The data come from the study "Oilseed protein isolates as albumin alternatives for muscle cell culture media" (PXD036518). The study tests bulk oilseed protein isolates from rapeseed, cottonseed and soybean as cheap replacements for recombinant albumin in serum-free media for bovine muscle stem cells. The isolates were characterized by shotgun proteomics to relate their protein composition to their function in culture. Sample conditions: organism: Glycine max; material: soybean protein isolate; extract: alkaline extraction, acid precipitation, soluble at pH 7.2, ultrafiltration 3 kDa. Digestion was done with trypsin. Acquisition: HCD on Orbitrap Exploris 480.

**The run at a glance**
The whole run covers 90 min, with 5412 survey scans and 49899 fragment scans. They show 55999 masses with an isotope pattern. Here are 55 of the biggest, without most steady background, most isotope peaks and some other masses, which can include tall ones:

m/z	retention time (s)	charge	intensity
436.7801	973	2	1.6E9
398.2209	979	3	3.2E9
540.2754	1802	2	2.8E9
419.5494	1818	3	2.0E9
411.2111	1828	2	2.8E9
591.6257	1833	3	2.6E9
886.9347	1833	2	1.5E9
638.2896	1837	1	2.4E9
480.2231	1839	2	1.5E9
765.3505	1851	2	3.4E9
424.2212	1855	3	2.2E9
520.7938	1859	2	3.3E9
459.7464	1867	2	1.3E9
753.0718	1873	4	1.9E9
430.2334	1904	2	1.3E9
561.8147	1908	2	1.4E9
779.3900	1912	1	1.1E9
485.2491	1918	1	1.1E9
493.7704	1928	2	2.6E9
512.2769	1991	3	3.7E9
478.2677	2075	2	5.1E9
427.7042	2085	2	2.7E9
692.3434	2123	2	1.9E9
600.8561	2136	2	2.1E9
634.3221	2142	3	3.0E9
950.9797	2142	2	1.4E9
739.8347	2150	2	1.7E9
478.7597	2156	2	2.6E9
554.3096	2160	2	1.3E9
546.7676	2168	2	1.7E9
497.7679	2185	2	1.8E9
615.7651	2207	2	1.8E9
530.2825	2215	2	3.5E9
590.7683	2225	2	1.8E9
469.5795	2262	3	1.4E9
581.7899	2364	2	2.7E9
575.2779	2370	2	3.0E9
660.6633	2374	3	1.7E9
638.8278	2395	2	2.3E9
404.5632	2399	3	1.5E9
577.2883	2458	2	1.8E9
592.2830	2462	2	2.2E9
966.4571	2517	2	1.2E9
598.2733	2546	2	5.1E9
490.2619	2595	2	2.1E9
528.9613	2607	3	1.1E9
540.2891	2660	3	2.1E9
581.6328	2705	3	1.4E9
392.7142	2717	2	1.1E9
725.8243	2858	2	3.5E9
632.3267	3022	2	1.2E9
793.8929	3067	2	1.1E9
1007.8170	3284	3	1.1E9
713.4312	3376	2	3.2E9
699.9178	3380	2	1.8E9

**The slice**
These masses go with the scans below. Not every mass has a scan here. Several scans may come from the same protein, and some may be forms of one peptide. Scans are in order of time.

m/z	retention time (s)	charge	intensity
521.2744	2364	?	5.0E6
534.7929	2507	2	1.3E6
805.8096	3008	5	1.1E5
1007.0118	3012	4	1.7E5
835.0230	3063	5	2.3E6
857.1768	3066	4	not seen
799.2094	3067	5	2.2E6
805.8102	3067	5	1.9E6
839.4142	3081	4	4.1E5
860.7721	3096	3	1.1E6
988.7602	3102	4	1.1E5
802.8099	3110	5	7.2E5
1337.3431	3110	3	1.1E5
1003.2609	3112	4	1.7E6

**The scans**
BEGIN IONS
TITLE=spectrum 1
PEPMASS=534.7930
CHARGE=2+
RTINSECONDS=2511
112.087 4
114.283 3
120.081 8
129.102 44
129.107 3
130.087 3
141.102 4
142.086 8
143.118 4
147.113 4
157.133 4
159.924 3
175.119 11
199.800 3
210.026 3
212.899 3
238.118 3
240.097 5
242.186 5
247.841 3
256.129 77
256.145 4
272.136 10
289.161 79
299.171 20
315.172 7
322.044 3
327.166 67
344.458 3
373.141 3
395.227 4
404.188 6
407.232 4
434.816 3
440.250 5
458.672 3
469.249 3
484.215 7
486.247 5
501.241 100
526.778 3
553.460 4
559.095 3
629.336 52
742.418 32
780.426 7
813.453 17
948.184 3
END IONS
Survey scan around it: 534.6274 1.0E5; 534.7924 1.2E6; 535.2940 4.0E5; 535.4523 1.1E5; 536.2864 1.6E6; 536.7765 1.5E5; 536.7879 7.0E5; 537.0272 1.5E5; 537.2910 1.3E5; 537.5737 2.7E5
Rank 1: [+27.9949]-LNALKPDNR (0.90)
Fragment matches: y1 = 175.119, y2 = 289.161, y3 = 404.188, y4 = 501.241, y5 = 629.336, y5^2 = 315.172, y6 = 742.418, y7 = 813.453, y7^2 = 407.232, b1 = 142.086, b2 = 256.129, b3 = 327.166, b4 = 440.250, b7 = 780.426, y2-NH3 = 272.136, y4-NH3 = 484.215, b2-H2O = 238.118, a3 = 299.171, int LK = 242.186, imm(R-NH3) = 112.087

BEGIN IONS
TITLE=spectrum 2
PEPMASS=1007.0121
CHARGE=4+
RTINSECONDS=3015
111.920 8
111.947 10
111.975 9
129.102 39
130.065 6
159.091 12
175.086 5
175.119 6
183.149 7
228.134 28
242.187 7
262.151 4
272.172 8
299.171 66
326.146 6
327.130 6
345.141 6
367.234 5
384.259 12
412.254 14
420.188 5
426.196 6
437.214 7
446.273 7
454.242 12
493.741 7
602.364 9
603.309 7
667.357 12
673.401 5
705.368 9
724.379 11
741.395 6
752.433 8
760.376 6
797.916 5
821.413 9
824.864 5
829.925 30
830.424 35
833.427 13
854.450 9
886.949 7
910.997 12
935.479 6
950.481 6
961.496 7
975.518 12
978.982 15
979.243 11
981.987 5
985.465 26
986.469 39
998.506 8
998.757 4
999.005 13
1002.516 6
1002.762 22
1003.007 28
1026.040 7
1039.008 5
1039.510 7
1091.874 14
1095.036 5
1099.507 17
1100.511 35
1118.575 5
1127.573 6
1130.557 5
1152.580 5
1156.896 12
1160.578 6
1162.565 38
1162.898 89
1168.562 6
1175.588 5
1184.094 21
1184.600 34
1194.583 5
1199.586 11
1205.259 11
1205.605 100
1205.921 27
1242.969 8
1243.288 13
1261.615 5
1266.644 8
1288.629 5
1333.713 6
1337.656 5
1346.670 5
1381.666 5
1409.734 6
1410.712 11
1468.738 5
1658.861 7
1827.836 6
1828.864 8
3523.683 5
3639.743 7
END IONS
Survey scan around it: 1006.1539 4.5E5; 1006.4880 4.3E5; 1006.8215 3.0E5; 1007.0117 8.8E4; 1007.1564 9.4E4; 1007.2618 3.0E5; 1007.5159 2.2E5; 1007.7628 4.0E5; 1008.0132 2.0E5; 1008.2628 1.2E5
Rank 1: LNALKPDNRIESEGGLIETW[+15.9949]NPNNKPFQC[+57.0215]AGVALSR (0.90)
Fragment matches: y1 = 175.119, y2 = 262.151, y4 = 446.273, y6 = 602.364, y7 = 673.401, y8 = 833.427, y9 = 961.496, y11 = 1205.605, y11^2 = 603.309, y12 = 1333.713, y12^2 = 667.357, y13^2 = 724.379, y15 = 1658.861, y15^2 = 829.925, y16^2 = 886.949, y24^2 = 1337.656, y29^3 = 1091.874, y31^3 = 1162.565, y32^3 = 1205.259, y33^3 = 1242.969, y34^3 = 1266.644, b2 = 228.134, b3 = 299.171, b4 = 412.254, b7 = 752.433, b15^2 = 797.916, b16^2 = 854.450, b17^2 = 910.997, b18^2 = 975.518, b19^2 = 1026.040, b21^2 = 1184.094, b24^2 = 1346.670, b25^2 = 1410.712, y15-NH3^2 = 821.413, y17-H2O^2 = 978.982, b20-NH3^2 = 1118.575, b21-NH3^2 = 1175.588, a4 = 384.259, prec-H2O^4 = 1002.516, prec-NH3^4 = 1002.762, int LK = 242.187, int NPN = 326.146, int PDN = 327.130, int PNNK = 454.242, imm(W) = 159.091, y15^2 isotope = 830.424, prec-NH3^4 isotope = 1003.007, y31^3 isotope = 1162.898, b21^2 isotope = 1184.600

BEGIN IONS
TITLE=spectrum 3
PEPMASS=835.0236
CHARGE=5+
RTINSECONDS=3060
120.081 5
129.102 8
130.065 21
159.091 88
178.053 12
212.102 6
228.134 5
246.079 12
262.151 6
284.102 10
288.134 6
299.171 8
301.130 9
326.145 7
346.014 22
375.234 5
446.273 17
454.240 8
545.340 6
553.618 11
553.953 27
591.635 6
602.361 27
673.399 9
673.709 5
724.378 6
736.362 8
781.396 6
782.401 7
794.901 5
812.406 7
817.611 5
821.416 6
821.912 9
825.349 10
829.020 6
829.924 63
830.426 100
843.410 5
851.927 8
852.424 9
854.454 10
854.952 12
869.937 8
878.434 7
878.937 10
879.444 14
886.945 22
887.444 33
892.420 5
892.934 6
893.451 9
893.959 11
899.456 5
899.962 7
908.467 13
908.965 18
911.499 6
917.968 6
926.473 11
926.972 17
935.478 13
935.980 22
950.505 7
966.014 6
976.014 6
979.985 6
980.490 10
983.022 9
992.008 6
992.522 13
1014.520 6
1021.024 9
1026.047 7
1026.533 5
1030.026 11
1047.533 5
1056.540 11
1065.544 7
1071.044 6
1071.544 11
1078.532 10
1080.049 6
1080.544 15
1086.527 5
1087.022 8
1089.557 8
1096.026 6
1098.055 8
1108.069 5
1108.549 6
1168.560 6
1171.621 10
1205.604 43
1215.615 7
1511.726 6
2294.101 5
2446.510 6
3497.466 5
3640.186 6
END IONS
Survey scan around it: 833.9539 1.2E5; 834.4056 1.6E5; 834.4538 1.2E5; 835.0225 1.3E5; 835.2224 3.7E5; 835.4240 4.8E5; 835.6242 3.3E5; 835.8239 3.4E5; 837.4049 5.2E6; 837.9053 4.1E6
Relative to scan 2, this peptide measures about 146.06 Da heavier. The peaks in common include scan 2's y2, y4, y6, y7, y11, y13^2, y15^2 and y16^2.
Rank 1: LNALK[+162.0528]PDNRIESEGGLIETWNPNNKPFQC[+57.0215]AGVALSR (0.55)
Fragment matches: y2 = 262.151, y3 = 375.234, y4 = 446.273, y5 = 545.340, y6 = 602.361, y7 = 673.399, y10 = 1108.549, y11 = 1205.604, y13^2 = 724.378, y14^2 = 781.396, y15^2 = 829.924, y15^3 = 553.618, y16^2 = 886.945, y16^3 = 591.635, y17^2 = 979.985, y35^5 = 812.406, b2 = 228.134, b3 = 299.171, b13^2 = 821.912, b15^2 = 878.937, b16^2 = 935.478, b18^2 = 1056.540, y15-NH3^2 = 821.416, y16-NH3^2 = 878.434, b15-H2O^2 = 869.937, b16-H2O^2 = 926.473, b16-NH3^2 = 926.972, b17-H2O^2 = 983.022, b18-H2O^2 = 1047.533, b19-H2O^2 = 1098.055, int NPN = 326.145, int PNNK = 454.240, imm(F) = 120.081, imm(W) = 159.091, y15^2 isotope = 830.426, b15^2 isotope = 879.444, y16^2 isotope = 887.444, b16^2 isotope = 935.980, y17^2 isotope = 980.490

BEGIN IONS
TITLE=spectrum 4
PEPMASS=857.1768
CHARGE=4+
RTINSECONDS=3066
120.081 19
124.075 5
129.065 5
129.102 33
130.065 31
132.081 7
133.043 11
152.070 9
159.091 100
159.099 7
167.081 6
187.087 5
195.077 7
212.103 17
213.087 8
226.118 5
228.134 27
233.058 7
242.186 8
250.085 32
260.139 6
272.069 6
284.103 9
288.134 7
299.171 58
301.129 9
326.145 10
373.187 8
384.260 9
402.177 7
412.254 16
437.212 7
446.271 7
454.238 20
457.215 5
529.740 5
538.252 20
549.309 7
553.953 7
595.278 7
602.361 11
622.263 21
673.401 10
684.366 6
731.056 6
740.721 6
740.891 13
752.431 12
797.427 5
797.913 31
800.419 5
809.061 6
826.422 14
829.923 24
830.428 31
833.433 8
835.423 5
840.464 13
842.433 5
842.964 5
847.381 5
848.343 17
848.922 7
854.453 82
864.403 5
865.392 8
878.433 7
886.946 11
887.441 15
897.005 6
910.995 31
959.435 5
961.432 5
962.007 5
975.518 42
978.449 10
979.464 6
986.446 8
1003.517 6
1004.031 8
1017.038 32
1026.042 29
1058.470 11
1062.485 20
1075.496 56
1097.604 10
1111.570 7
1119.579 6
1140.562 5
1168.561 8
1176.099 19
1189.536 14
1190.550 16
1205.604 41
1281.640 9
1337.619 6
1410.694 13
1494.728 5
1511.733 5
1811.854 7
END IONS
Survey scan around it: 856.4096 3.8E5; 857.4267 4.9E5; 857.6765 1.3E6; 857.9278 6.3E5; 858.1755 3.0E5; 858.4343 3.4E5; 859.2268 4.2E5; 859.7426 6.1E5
Against scan 2, the neutral mass is about 599.34 Da lighter. The peaks in common include that scan's b3, b4, b7, b15^2, b16^2, b17^2, b18^2 and b19^2.
Rank 1: LNALKPDNRIESEGGLIETWNPNNKPFQC[+57.0215]A (0.99)
Fragment matches: y2 = 250.085, y5 = 622.263, y7 = 864.403, y8 = 978.449, y9 = 1075.496, y9^2 = 538.252, y10 = 1189.536, y10^2 = 595.278, y23^2 = 1337.619, b2 = 228.134, b3 = 299.171, b4 = 412.254, b7 = 752.431, b13^2 = 740.891, b15^2 = 797.913, b16^2 = 854.453, b17^2 = 910.995, b18^2 = 975.518, b19^2 = 1026.042, b19^3 = 684.366, b21^2 = 1176.099, b23^2 = 1281.640, y7-NH3 = 847.381, y9-NH3 = 1058.470, y9-NH3^2 = 529.740, b19-H2O^2 = 1017.038, a4 = 384.260, int NP = 212.103, int PD = 213.087, int LK = 242.186, int TW-CO = 260.139, int TW = 288.134, int WN = 301.129, int NPN = 326.145, int PFQ = 373.187, int TWN = 402.177, int PNNK = 454.238, imm(F) = 120.081, imm(C(cam)) = 133.043, imm(W) = 159.091, y10 isotope = 1190.550

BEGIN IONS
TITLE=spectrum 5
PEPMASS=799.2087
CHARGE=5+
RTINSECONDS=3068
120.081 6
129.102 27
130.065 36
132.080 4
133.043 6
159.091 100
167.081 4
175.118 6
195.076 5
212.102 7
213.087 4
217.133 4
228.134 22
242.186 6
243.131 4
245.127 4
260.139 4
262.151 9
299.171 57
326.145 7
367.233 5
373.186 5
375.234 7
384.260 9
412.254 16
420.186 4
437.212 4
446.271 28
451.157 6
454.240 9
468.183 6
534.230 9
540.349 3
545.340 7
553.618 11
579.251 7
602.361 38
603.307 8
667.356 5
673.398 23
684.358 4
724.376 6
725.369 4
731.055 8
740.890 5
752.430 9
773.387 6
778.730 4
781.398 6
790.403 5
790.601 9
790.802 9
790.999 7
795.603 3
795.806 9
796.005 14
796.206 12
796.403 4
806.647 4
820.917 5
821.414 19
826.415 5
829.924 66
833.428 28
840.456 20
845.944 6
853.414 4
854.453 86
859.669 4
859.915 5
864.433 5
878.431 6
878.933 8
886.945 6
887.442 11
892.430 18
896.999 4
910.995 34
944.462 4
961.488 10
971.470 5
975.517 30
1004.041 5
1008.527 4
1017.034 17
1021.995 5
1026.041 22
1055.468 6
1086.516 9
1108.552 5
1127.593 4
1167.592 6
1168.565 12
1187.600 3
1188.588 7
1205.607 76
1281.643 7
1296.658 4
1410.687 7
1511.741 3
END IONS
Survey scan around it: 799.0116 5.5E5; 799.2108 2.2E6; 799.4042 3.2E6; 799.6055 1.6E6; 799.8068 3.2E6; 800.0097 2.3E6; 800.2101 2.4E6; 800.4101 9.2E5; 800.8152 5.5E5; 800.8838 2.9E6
Relative to scan 2, the neutral mass is about 33.01 Da lighter. Shared peaks include that scan's y7, y8, y9, y11, y11^2, y12^2, y13^2 and y15^2. Moved by the same mass, divided by the ion's charge: scan 2's b21^2 to 1167.592.
Rank 1: LNALKPDNRIESEGGLIETWN[-17.0265]PNNKPFQC[+57.0215]AGVALSR (0.70)
Fragment matches: y1 = 175.118, y2 = 262.151, y3 = 375.234, y4 = 446.271, y5 = 545.340, y6 = 602.361, y7 = 673.398, y8 = 833.428, y9 = 961.488, y10 = 1108.552, y11 = 1205.607, y11^2 = 603.307, y12^2 = 667.356, y13^2 = 724.376, y14^2 = 781.398, y15^2 = 829.924, y15^3 = 553.618, y16^2 = 878.431, y17^2 = 971.470, y18^2 = 1021.995, y19^2 = 1086.516, b2 = 228.134, b3 = 299.171, b4 = 412.254, b5 = 540.349, b7 = 752.430, b13^2 = 740.890, b16^2 = 854.453, b17^2 = 910.995, b18^2 = 975.517, b19^2 = 1026.041, b19^3 = 684.358, b21^2 = 1167.592, b21^3 = 778.730, y2-NH3 = 245.127, y9-NH3 = 944.462, y11-H2O = 1187.600, y11-NH3 = 1188.588, y15-H2O^2 = 820.917, y15-NH3^2 = 821.414, b16-NH3^2 = 845.944, b19-H2O^2 = 1017.034, a4 = 384.260, prec-H2O^5 = 795.603, prec-NH3^5 = 795.806, int N[-17.0265]P-CO = 167.081, int N[-17.0265]P = 195.076, int PN = 212.102, int PD = 213.087, int LK = 242.186, int IE = 243.131, int PNN = 326.145, int PFQ = 373.186, int PNNK = 454.240, imm(F) = 120.081, imm(C(cam)) = 133.043, imm(W) = 159.091, prec-NH3^5 isotope = 796.005, prec-NH3^5 2nd isotope = 796.206, prec-NH3^5 3rd isotope = 796.403, y16^2 isotope = 878.933

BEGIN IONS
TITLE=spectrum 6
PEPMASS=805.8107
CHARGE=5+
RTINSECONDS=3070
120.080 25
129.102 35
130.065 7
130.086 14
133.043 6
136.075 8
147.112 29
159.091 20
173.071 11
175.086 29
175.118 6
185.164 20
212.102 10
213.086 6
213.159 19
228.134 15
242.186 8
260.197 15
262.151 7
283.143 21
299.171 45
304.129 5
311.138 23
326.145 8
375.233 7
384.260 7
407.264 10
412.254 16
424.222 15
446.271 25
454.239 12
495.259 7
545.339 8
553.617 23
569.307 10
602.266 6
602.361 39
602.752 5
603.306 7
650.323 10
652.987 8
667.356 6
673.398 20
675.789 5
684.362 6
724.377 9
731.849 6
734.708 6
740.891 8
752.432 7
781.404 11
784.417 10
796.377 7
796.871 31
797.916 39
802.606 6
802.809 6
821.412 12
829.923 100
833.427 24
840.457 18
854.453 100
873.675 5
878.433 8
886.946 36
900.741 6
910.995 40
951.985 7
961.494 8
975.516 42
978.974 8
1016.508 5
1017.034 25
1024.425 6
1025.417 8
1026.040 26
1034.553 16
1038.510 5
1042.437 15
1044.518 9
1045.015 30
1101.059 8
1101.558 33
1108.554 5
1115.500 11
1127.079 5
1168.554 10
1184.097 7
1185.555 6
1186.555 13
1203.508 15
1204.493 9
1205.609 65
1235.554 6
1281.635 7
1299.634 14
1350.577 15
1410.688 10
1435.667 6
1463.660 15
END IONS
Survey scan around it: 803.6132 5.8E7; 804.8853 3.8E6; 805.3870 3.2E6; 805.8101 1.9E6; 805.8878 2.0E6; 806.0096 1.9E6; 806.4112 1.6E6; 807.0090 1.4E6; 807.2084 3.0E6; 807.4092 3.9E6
Same neutral mass as scan 2, at another charge. Recurring here: that scan's y8, y9, y11, y11^2, y12^2, y13^2, y15^2 and y16^2.
Rank 1: LNALKPDNRIESEGGLIETW[+15.9949]NPNNKPFQC[+57.0215]AGVALSR (0.90)
Fragment matches: y1 = 175.118, y2 = 262.151, y3 = 375.233, y4 = 446.271, y5 = 545.339, y6 = 602.361, y7 = 673.398, y8 = 833.427, y9 = 961.494, y10 = 1108.554, y11 = 1205.609, y11^2 = 603.306, y12^2 = 667.356, y13^2 = 724.377, y14^2 = 781.404, y15^2 = 829.923, y15^3 = 553.617, y16^2 = 886.946, y18^2 = 1038.510, b2 = 228.134, b3 = 299.171, b4 = 412.254, b7 = 752.432, b13^2 = 740.891, b15^2 = 797.916, b16^2 = 854.453, b17^2 = 910.995, b18^2 = 975.516, b19^2 = 1026.040, b19^3 = 684.362, b20^2 = 1127.079, b21^2 = 1184.097, y15-NH3^2 = 821.412, y16-NH3^2 = 878.433, y17-H2O^2 = 978.974, b19-H2O^2 = 1017.034, a4 = 384.260, int NP = 212.102, int PD = 213.086, int LK = 242.186, int TW[+15.9949] = 304.129, int NPN = 326.145, int PNNK = 454.239, imm(F) = 120.080, imm(C(cam)) = 133.043, imm(W) = 159.091

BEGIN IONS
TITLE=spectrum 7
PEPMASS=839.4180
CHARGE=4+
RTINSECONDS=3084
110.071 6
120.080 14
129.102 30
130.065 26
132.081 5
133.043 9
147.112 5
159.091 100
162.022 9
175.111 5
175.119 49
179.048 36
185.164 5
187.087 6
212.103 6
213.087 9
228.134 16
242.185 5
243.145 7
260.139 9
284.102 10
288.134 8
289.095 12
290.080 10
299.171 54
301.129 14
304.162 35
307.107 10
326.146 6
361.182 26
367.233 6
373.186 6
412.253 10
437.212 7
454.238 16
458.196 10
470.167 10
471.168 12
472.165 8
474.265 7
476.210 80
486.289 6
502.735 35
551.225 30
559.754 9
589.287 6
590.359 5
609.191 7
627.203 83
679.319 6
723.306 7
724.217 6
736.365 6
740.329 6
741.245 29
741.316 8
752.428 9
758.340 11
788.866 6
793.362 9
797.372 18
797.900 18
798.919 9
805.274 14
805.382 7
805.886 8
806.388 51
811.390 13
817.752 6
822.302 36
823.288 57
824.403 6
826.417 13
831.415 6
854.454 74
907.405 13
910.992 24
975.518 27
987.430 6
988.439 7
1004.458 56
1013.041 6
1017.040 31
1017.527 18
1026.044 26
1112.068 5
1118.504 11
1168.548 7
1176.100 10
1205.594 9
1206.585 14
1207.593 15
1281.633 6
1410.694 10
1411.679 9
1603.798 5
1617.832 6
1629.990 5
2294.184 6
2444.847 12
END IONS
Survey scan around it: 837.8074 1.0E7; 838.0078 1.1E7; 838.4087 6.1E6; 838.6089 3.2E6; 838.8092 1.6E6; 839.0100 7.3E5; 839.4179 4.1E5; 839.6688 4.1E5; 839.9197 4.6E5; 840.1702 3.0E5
Compared with scan 4, this peptide measures about 71.04 Da lighter. Recurring here: that scan's b7, b15^2, b16^2, b17^2, b18^2, b19^2, b21^2 and b23^2. Moved by the same mass: that scan's y2 to 179.048 (y1 here), y5 to 551.225 (y4 here), y7 to 793.362 (y6 here), y8 to 907.405 (y7 here), y9 to 1004.458 (y8 here).
Rank 1: LNALKPDNRIESEGGLIETWNPNNKPFQC[+57.0215] (0.99)
Fragment matches: y1 = 179.048, y2 = 307.107, y4 = 551.225, y5 = 679.319, y6 = 793.362, y7 = 907.405, y8 = 1004.458, y8^2 = 502.735, y9 = 1118.504, y9^2 = 559.754, b2 = 228.134, b3 = 299.171, b4 = 412.253, b7 = 752.428, b15^2 = 797.900, b16^2 = 854.454, b17^2 = 910.992, b18^2 = 975.518, b19^2 = 1026.044, b21^2 = 1176.100, b23^2 = 1281.633, y2-H2O = 289.095, y2-NH3 = 290.080, y8-NH3 = 987.430, b19-H2O^2 = 1017.040, b19-NH3^2 = 1017.527, int NPN = 326.146, int PFQ = 373.186, int PNNK = 454.238, imm(F) = 120.080, imm(C(cam)) = 133.043, imm(W) = 159.091, y8-NH3 isotope = 988.439

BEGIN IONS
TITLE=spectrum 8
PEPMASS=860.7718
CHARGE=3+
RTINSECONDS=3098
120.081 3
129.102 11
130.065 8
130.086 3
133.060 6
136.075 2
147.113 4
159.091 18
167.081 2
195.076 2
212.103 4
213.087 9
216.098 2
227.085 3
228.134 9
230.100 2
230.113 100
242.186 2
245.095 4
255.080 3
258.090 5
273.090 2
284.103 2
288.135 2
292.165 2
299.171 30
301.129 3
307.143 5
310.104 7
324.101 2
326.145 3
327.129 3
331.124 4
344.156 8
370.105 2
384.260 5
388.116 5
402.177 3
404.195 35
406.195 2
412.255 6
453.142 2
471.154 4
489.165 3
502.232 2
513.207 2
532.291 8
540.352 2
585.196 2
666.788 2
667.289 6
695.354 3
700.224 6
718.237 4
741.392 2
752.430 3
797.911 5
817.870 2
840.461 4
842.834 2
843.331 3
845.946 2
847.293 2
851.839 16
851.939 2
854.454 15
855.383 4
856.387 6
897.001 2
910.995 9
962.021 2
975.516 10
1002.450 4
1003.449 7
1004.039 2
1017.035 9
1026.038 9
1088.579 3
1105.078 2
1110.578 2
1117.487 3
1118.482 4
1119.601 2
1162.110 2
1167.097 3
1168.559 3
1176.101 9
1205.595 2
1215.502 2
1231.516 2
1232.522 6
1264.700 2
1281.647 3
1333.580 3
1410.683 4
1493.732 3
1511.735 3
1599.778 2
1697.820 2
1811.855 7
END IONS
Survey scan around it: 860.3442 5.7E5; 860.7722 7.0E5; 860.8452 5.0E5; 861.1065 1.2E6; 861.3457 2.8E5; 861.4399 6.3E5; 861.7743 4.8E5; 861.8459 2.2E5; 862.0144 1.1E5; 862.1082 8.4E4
Against scan 7, this peptide measures about 774.35 Da lighter. Shared peaks include that scan's b4, b7, b15^2, b16^2, b17^2, b18^2, b19^2 and b21^2. Shifted by that mass: scan 7's y7 to 133.060 (y1 here), y8 to 230.113 (y2 here), y9 to 344.156 (y3 here).
Rank 1: LNALKPDNRIESEGGLIETWNPN (0.99)
Fragment matches: y1 = 133.060, y2 = 230.113, y3 = 344.156, b2 = 228.134, b3 = 299.171, b4 = 412.255, b5 = 540.352, b7 = 752.430, b11 = 1264.700, b15^2 = 797.911, b16^2 = 854.454, b17^2 = 910.995, b18^2 = 975.516, b19^2 = 1026.038, b21^2 = 1176.101, y2-H2O = 212.103, y2-NH3 = 213.087, y3-H2O = 326.145, y3-NH3 = 327.129, y4-NH3 = 513.207, y7-NH3 = 856.387, y15-NH3 = 1697.820, y16-NH3 = 1811.855, b16-NH3^2 = 845.946, b19-H2O^2 = 1017.035, b21-H2O^2 = 1167.097, a4 = 384.260, int LK = 242.186, int TW = 288.135, int WN = 301.129, int SEGG = 331.124, int TWN = 402.177, imm(W) = 159.091

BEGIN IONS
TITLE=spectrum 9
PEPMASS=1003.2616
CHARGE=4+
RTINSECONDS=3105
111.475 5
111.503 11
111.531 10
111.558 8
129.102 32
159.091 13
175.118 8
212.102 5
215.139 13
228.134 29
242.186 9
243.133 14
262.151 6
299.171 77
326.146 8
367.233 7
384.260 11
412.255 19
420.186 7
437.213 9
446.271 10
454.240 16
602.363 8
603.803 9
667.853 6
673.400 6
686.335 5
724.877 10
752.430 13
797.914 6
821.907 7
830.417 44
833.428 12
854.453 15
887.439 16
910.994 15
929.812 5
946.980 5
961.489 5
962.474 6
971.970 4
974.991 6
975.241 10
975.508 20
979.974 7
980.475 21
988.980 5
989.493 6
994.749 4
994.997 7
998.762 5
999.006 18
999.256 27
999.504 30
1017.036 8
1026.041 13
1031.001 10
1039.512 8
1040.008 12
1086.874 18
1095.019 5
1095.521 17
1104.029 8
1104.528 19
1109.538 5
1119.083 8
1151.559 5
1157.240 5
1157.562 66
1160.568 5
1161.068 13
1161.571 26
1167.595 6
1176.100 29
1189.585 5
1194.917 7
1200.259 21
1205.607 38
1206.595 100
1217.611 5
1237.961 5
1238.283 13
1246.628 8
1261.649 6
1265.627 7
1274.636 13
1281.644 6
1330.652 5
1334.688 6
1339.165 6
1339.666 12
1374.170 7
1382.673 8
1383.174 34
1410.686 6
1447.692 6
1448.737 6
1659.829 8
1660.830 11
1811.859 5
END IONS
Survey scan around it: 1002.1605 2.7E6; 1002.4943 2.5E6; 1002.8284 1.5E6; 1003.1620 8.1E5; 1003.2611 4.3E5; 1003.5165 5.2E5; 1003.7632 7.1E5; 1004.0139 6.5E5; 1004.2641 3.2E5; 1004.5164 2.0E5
Against scan 6, the neutral mass is about 15.00 Da lighter. Shared peaks include that scan's b18^2, b19^2, y1, y2, y4, y6, y7 and y8. Shifted by that mass, divided by the ion's charge: scan 6's y18^2 to 1031.001.
Rank 1: LNALKPDNRIESEGGLIETWNPNNKPFQ[+0.9840]C[+57.0215]AGVALSR (0.95)
Fragment matches: y1 = 175.118, y2 = 262.151, y4 = 446.271, y6 = 602.363, y7 = 673.400, y8 = 833.428, y9 = 962.474, y10 = 1109.538, y11 = 1206.595, y11^2 = 603.803, y12 = 1334.688, y12^2 = 667.853, y13 = 1448.737, y13^2 = 724.877, y15 = 1659.829, y15^2 = 830.417, y16^2 = 887.439, y17^2 = 980.475, y18^2 = 1031.001, y19^2 = 1095.521, y23^2 = 1265.627, y29^3 = 1086.874, y31^3 = 1157.562, y32^3 = 1200.259, y33^3 = 1237.961, y34^3 = 1261.649, y35^4 = 974.991, b2 = 228.134, b3 = 299.171, b4 = 412.255, b7 = 752.430, b15^2 = 797.914, b16^2 = 854.453, b17^2 = 910.994, b18^2 = 975.508, b19^2 = 1026.041, b20^2 = 1119.083, b21^2 = 1176.100, b23^2 = 1281.644, y15-NH3^2 = 821.907, y17-NH3^2 = 971.970, b19-H2O^2 = 1017.036, b21-NH3^2 = 1167.595, a4 = 384.260, prec-H2O^4 = 998.762, prec-NH3^4 = 999.006, int NP = 212.102, int IE-CO = 215.139, int LK = 242.186, int IE = 243.133, int NPN = 326.146, int PNNK = 454.240, imm(W) = 159.091, y35^4 isotope = 975.241, prec-NH3^4 isotope = 999.256, prec-NH3^4 2nd isotope = 999.504, y15 isotope = 1660.830

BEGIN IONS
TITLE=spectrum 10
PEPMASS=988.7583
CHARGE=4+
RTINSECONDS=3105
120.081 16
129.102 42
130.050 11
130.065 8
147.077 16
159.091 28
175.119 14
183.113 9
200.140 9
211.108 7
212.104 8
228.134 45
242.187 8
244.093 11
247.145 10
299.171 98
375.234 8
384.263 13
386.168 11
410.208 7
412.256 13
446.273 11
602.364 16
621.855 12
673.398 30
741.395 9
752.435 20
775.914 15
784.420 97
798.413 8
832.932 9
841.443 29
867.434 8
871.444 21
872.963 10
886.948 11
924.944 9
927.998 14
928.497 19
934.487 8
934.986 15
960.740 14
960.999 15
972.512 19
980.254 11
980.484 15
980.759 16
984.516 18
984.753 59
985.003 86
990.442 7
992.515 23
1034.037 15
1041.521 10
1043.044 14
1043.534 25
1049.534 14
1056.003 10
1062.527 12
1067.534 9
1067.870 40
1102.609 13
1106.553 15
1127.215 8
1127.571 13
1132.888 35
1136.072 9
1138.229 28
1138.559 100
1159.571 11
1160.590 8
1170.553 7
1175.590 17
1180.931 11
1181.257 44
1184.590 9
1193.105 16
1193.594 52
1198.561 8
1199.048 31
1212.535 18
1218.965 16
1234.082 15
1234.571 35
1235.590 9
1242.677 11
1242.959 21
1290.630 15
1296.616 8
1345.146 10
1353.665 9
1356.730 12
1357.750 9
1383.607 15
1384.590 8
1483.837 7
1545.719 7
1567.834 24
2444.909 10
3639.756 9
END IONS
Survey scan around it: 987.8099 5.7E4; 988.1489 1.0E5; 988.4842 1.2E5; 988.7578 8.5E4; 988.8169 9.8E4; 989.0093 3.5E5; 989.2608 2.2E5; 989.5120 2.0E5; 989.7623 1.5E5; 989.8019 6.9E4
Against scan 9, this peptide measures about 58.01 Da lighter. Recurring here: scan 9's b2, b3, b4, b7, y1, y4, y6 and y7. Moved by the same mass, divided by the ion's charge: scan 9's y29^3 to 1067.534, y31^3 to 1138.229, y32^3 to 1180.931.
Rank 1: LNALKPDNRIESEGGLIETWNPNNKPFQCAGVALSR (0.90)
Fragment matches: y1 = 175.119, y3 = 375.234, y4 = 446.273, y6 = 602.364, y7 = 673.398, y29^3 = 1067.534, y31^3 = 1138.229, y32^3 = 1180.931, b2 = 228.134, b3 = 299.171, b4 = 412.256, b7 = 752.435, b2-NH3 = 211.108, a2 = 200.140, a4 = 384.263, prec-NH3^4 = 984.516, int EGG = 244.093, imm(F) = 120.081, imm(W) = 159.091, y31^3 isotope = 1138.559, y32^3 isotope = 1181.257

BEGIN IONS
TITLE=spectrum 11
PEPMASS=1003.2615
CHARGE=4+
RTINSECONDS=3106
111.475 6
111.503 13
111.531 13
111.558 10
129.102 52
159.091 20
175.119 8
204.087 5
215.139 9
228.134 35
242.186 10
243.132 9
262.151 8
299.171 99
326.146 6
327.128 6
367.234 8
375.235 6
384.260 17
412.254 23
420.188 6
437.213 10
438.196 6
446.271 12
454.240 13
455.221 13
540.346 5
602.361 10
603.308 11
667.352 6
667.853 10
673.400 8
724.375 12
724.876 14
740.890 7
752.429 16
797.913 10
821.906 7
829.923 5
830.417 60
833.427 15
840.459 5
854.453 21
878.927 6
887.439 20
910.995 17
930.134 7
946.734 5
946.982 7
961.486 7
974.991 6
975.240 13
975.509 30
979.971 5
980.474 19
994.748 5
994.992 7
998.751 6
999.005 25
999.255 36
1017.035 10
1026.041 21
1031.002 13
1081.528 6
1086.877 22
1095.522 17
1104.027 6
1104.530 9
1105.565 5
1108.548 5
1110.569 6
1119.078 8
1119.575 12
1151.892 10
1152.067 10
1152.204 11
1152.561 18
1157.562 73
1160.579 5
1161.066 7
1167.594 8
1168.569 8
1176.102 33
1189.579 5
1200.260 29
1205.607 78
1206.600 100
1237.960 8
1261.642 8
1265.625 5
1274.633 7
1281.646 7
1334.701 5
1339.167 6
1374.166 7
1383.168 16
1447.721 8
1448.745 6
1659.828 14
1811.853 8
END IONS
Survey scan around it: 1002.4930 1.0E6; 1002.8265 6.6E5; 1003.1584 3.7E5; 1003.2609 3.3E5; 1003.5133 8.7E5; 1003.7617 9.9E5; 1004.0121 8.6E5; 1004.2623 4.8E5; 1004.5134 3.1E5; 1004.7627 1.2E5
Same precursor as scan 9 and at about the same time. A modification may sit on another residue here, which would move the fragments between the two sites. The peaks in common include scan 9's y19^2, y23^2, y29^3, y31^3, y32^3, y33^3, y34^3 and y35^4.
Rank 1: LNALKPDNRIESEGGLIETWNPNN[+0.9840]KPFQC[+57.0215]AGVALSR (0.55) or LNALKPDNRIESEGGLIETWNPN[+0.9840]NKPFQC[+57.0215]AGVALSR (0.45)
Localization is not certain.
Fragment matches for the first candidate: y1 = 175.119, y2 = 262.151, y3 = 375.235, y4 = 446.271, y6 = 602.361, y7 = 673.400, y8 = 833.427, y9 = 961.486, y10 = 1108.548, y11 = 1205.607, y11^2 = 603.308, y12^2 = 667.352, y15 = 1659.828, y15^2 = 830.417, y16^2 = 887.439, y17^2 = 980.474, y18^2 = 1031.002, y19^2 = 1095.522, y20^2 = 1152.067, y23^2 = 1265.625, y29^3 = 1086.877, y31^3 = 1157.562, y32^3 = 1200.260, y33^3 = 1237.960, y34^3 = 1261.642, y35^4 = 974.991, b2 = 228.134, b3 = 299.171, b4 = 412.254, b5 = 540.346, b7 = 752.429, b13^2 = 740.890, b15^2 = 797.913, b16^2 = 854.453, b17^2 = 910.995, b18^2 = 975.509, b19^2 = 1026.041, b20^2 = 1119.078, b21^2 = 1176.102, b23^2 = 1281.646, b24^2 = 1339.167, y15-NH3^2 = 821.906, y16-NH3^2 = 878.927, b12-NH3 = 1334.701, b12-NH3^2 = 667.853, b19-H2O^2 = 1017.035, b20-NH3^2 = 1110.569, b21-NH3^2 = 1167.594, a4 = 384.260, prec-H2O^4 = 998.751, prec-NH3^4 = 999.005, int IE-CO = 215.139, int LK = 242.186, int IE = 243.132, int NPN = 326.146, int PDN = 327.128, int KPDN = 455.221, imm(W) = 159.091, y35^4 isotope = 975.240, prec-NH3^4 isotope = 999.255, b20^2 isotope = 1119.575, y20^2 isotope = 1152.561, y11 isotope = 1206.600

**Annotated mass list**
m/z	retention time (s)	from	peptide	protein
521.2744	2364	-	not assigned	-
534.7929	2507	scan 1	[+27.9949]-LNALKPDNR	GY1 (or a close relative)
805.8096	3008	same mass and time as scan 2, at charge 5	LNALKPDNRIESEGGLIETW[+15.9949]NPNNKPFQC[+57.0215]AGVALSR	GY1
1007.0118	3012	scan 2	LNALKPDNRIESEGGLIETW[+15.9949]NPNNKPFQC[+57.0215]AGVALSR	GY1
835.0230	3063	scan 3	LNALK[+162.0528]PDNRIESEGGLIETWNPNNKPFQC[+57.0215]AGVALSR (uncertain)	GY1, if the peptide is right
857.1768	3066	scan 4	LNALKPDNRIESEGGLIETWNPNNKPFQC[+57.0215]A	GY1
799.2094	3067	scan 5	LNALKPDNRIESEGGLIETWN[-17.0265]PNNKPFQC[+57.0215]AGVALSR (uncertain)	GY1, if the peptide is right
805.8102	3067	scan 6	LNALKPDNRIESEGGLIETW[+15.9949]NPNNKPFQC[+57.0215]AGVALSR	GY1
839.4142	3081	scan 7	LNALKPDNRIESEGGLIETWNPNNKPFQC[+57.0215]	GY1
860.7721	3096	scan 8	LNALKPDNRIESEGGLIETWNPN	GY1
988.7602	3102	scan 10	LNALKPDNRIESEGGLIETWNPNNKPFQCAGVALSR	GY1
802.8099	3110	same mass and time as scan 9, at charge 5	LNALKPDNRIESEGGLIETWNPNNKPFQ[+0.9840]C[+57.0215]AGVALSR	GY1
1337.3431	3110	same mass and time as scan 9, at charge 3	LNALKPDNRIESEGGLIETWNPNNKPFQ[+0.9840]C[+57.0215]AGVALSR	GY1
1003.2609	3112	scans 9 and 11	LNALKPDNRIESEGGLIETWNPNNKPFQ[+0.9840]C[+57.0215]AGVALSR	GY1

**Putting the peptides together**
- Scans 1, 2, 4, 6, 7, 8, 9, 10 and 11: 5 peptides of Glycinin G1 (GY1, P04776). These scans cover residues 36-71 of its 495 residues. 1 of the peptides could also come from a close relative. Scans 3 and 5 may belong here too.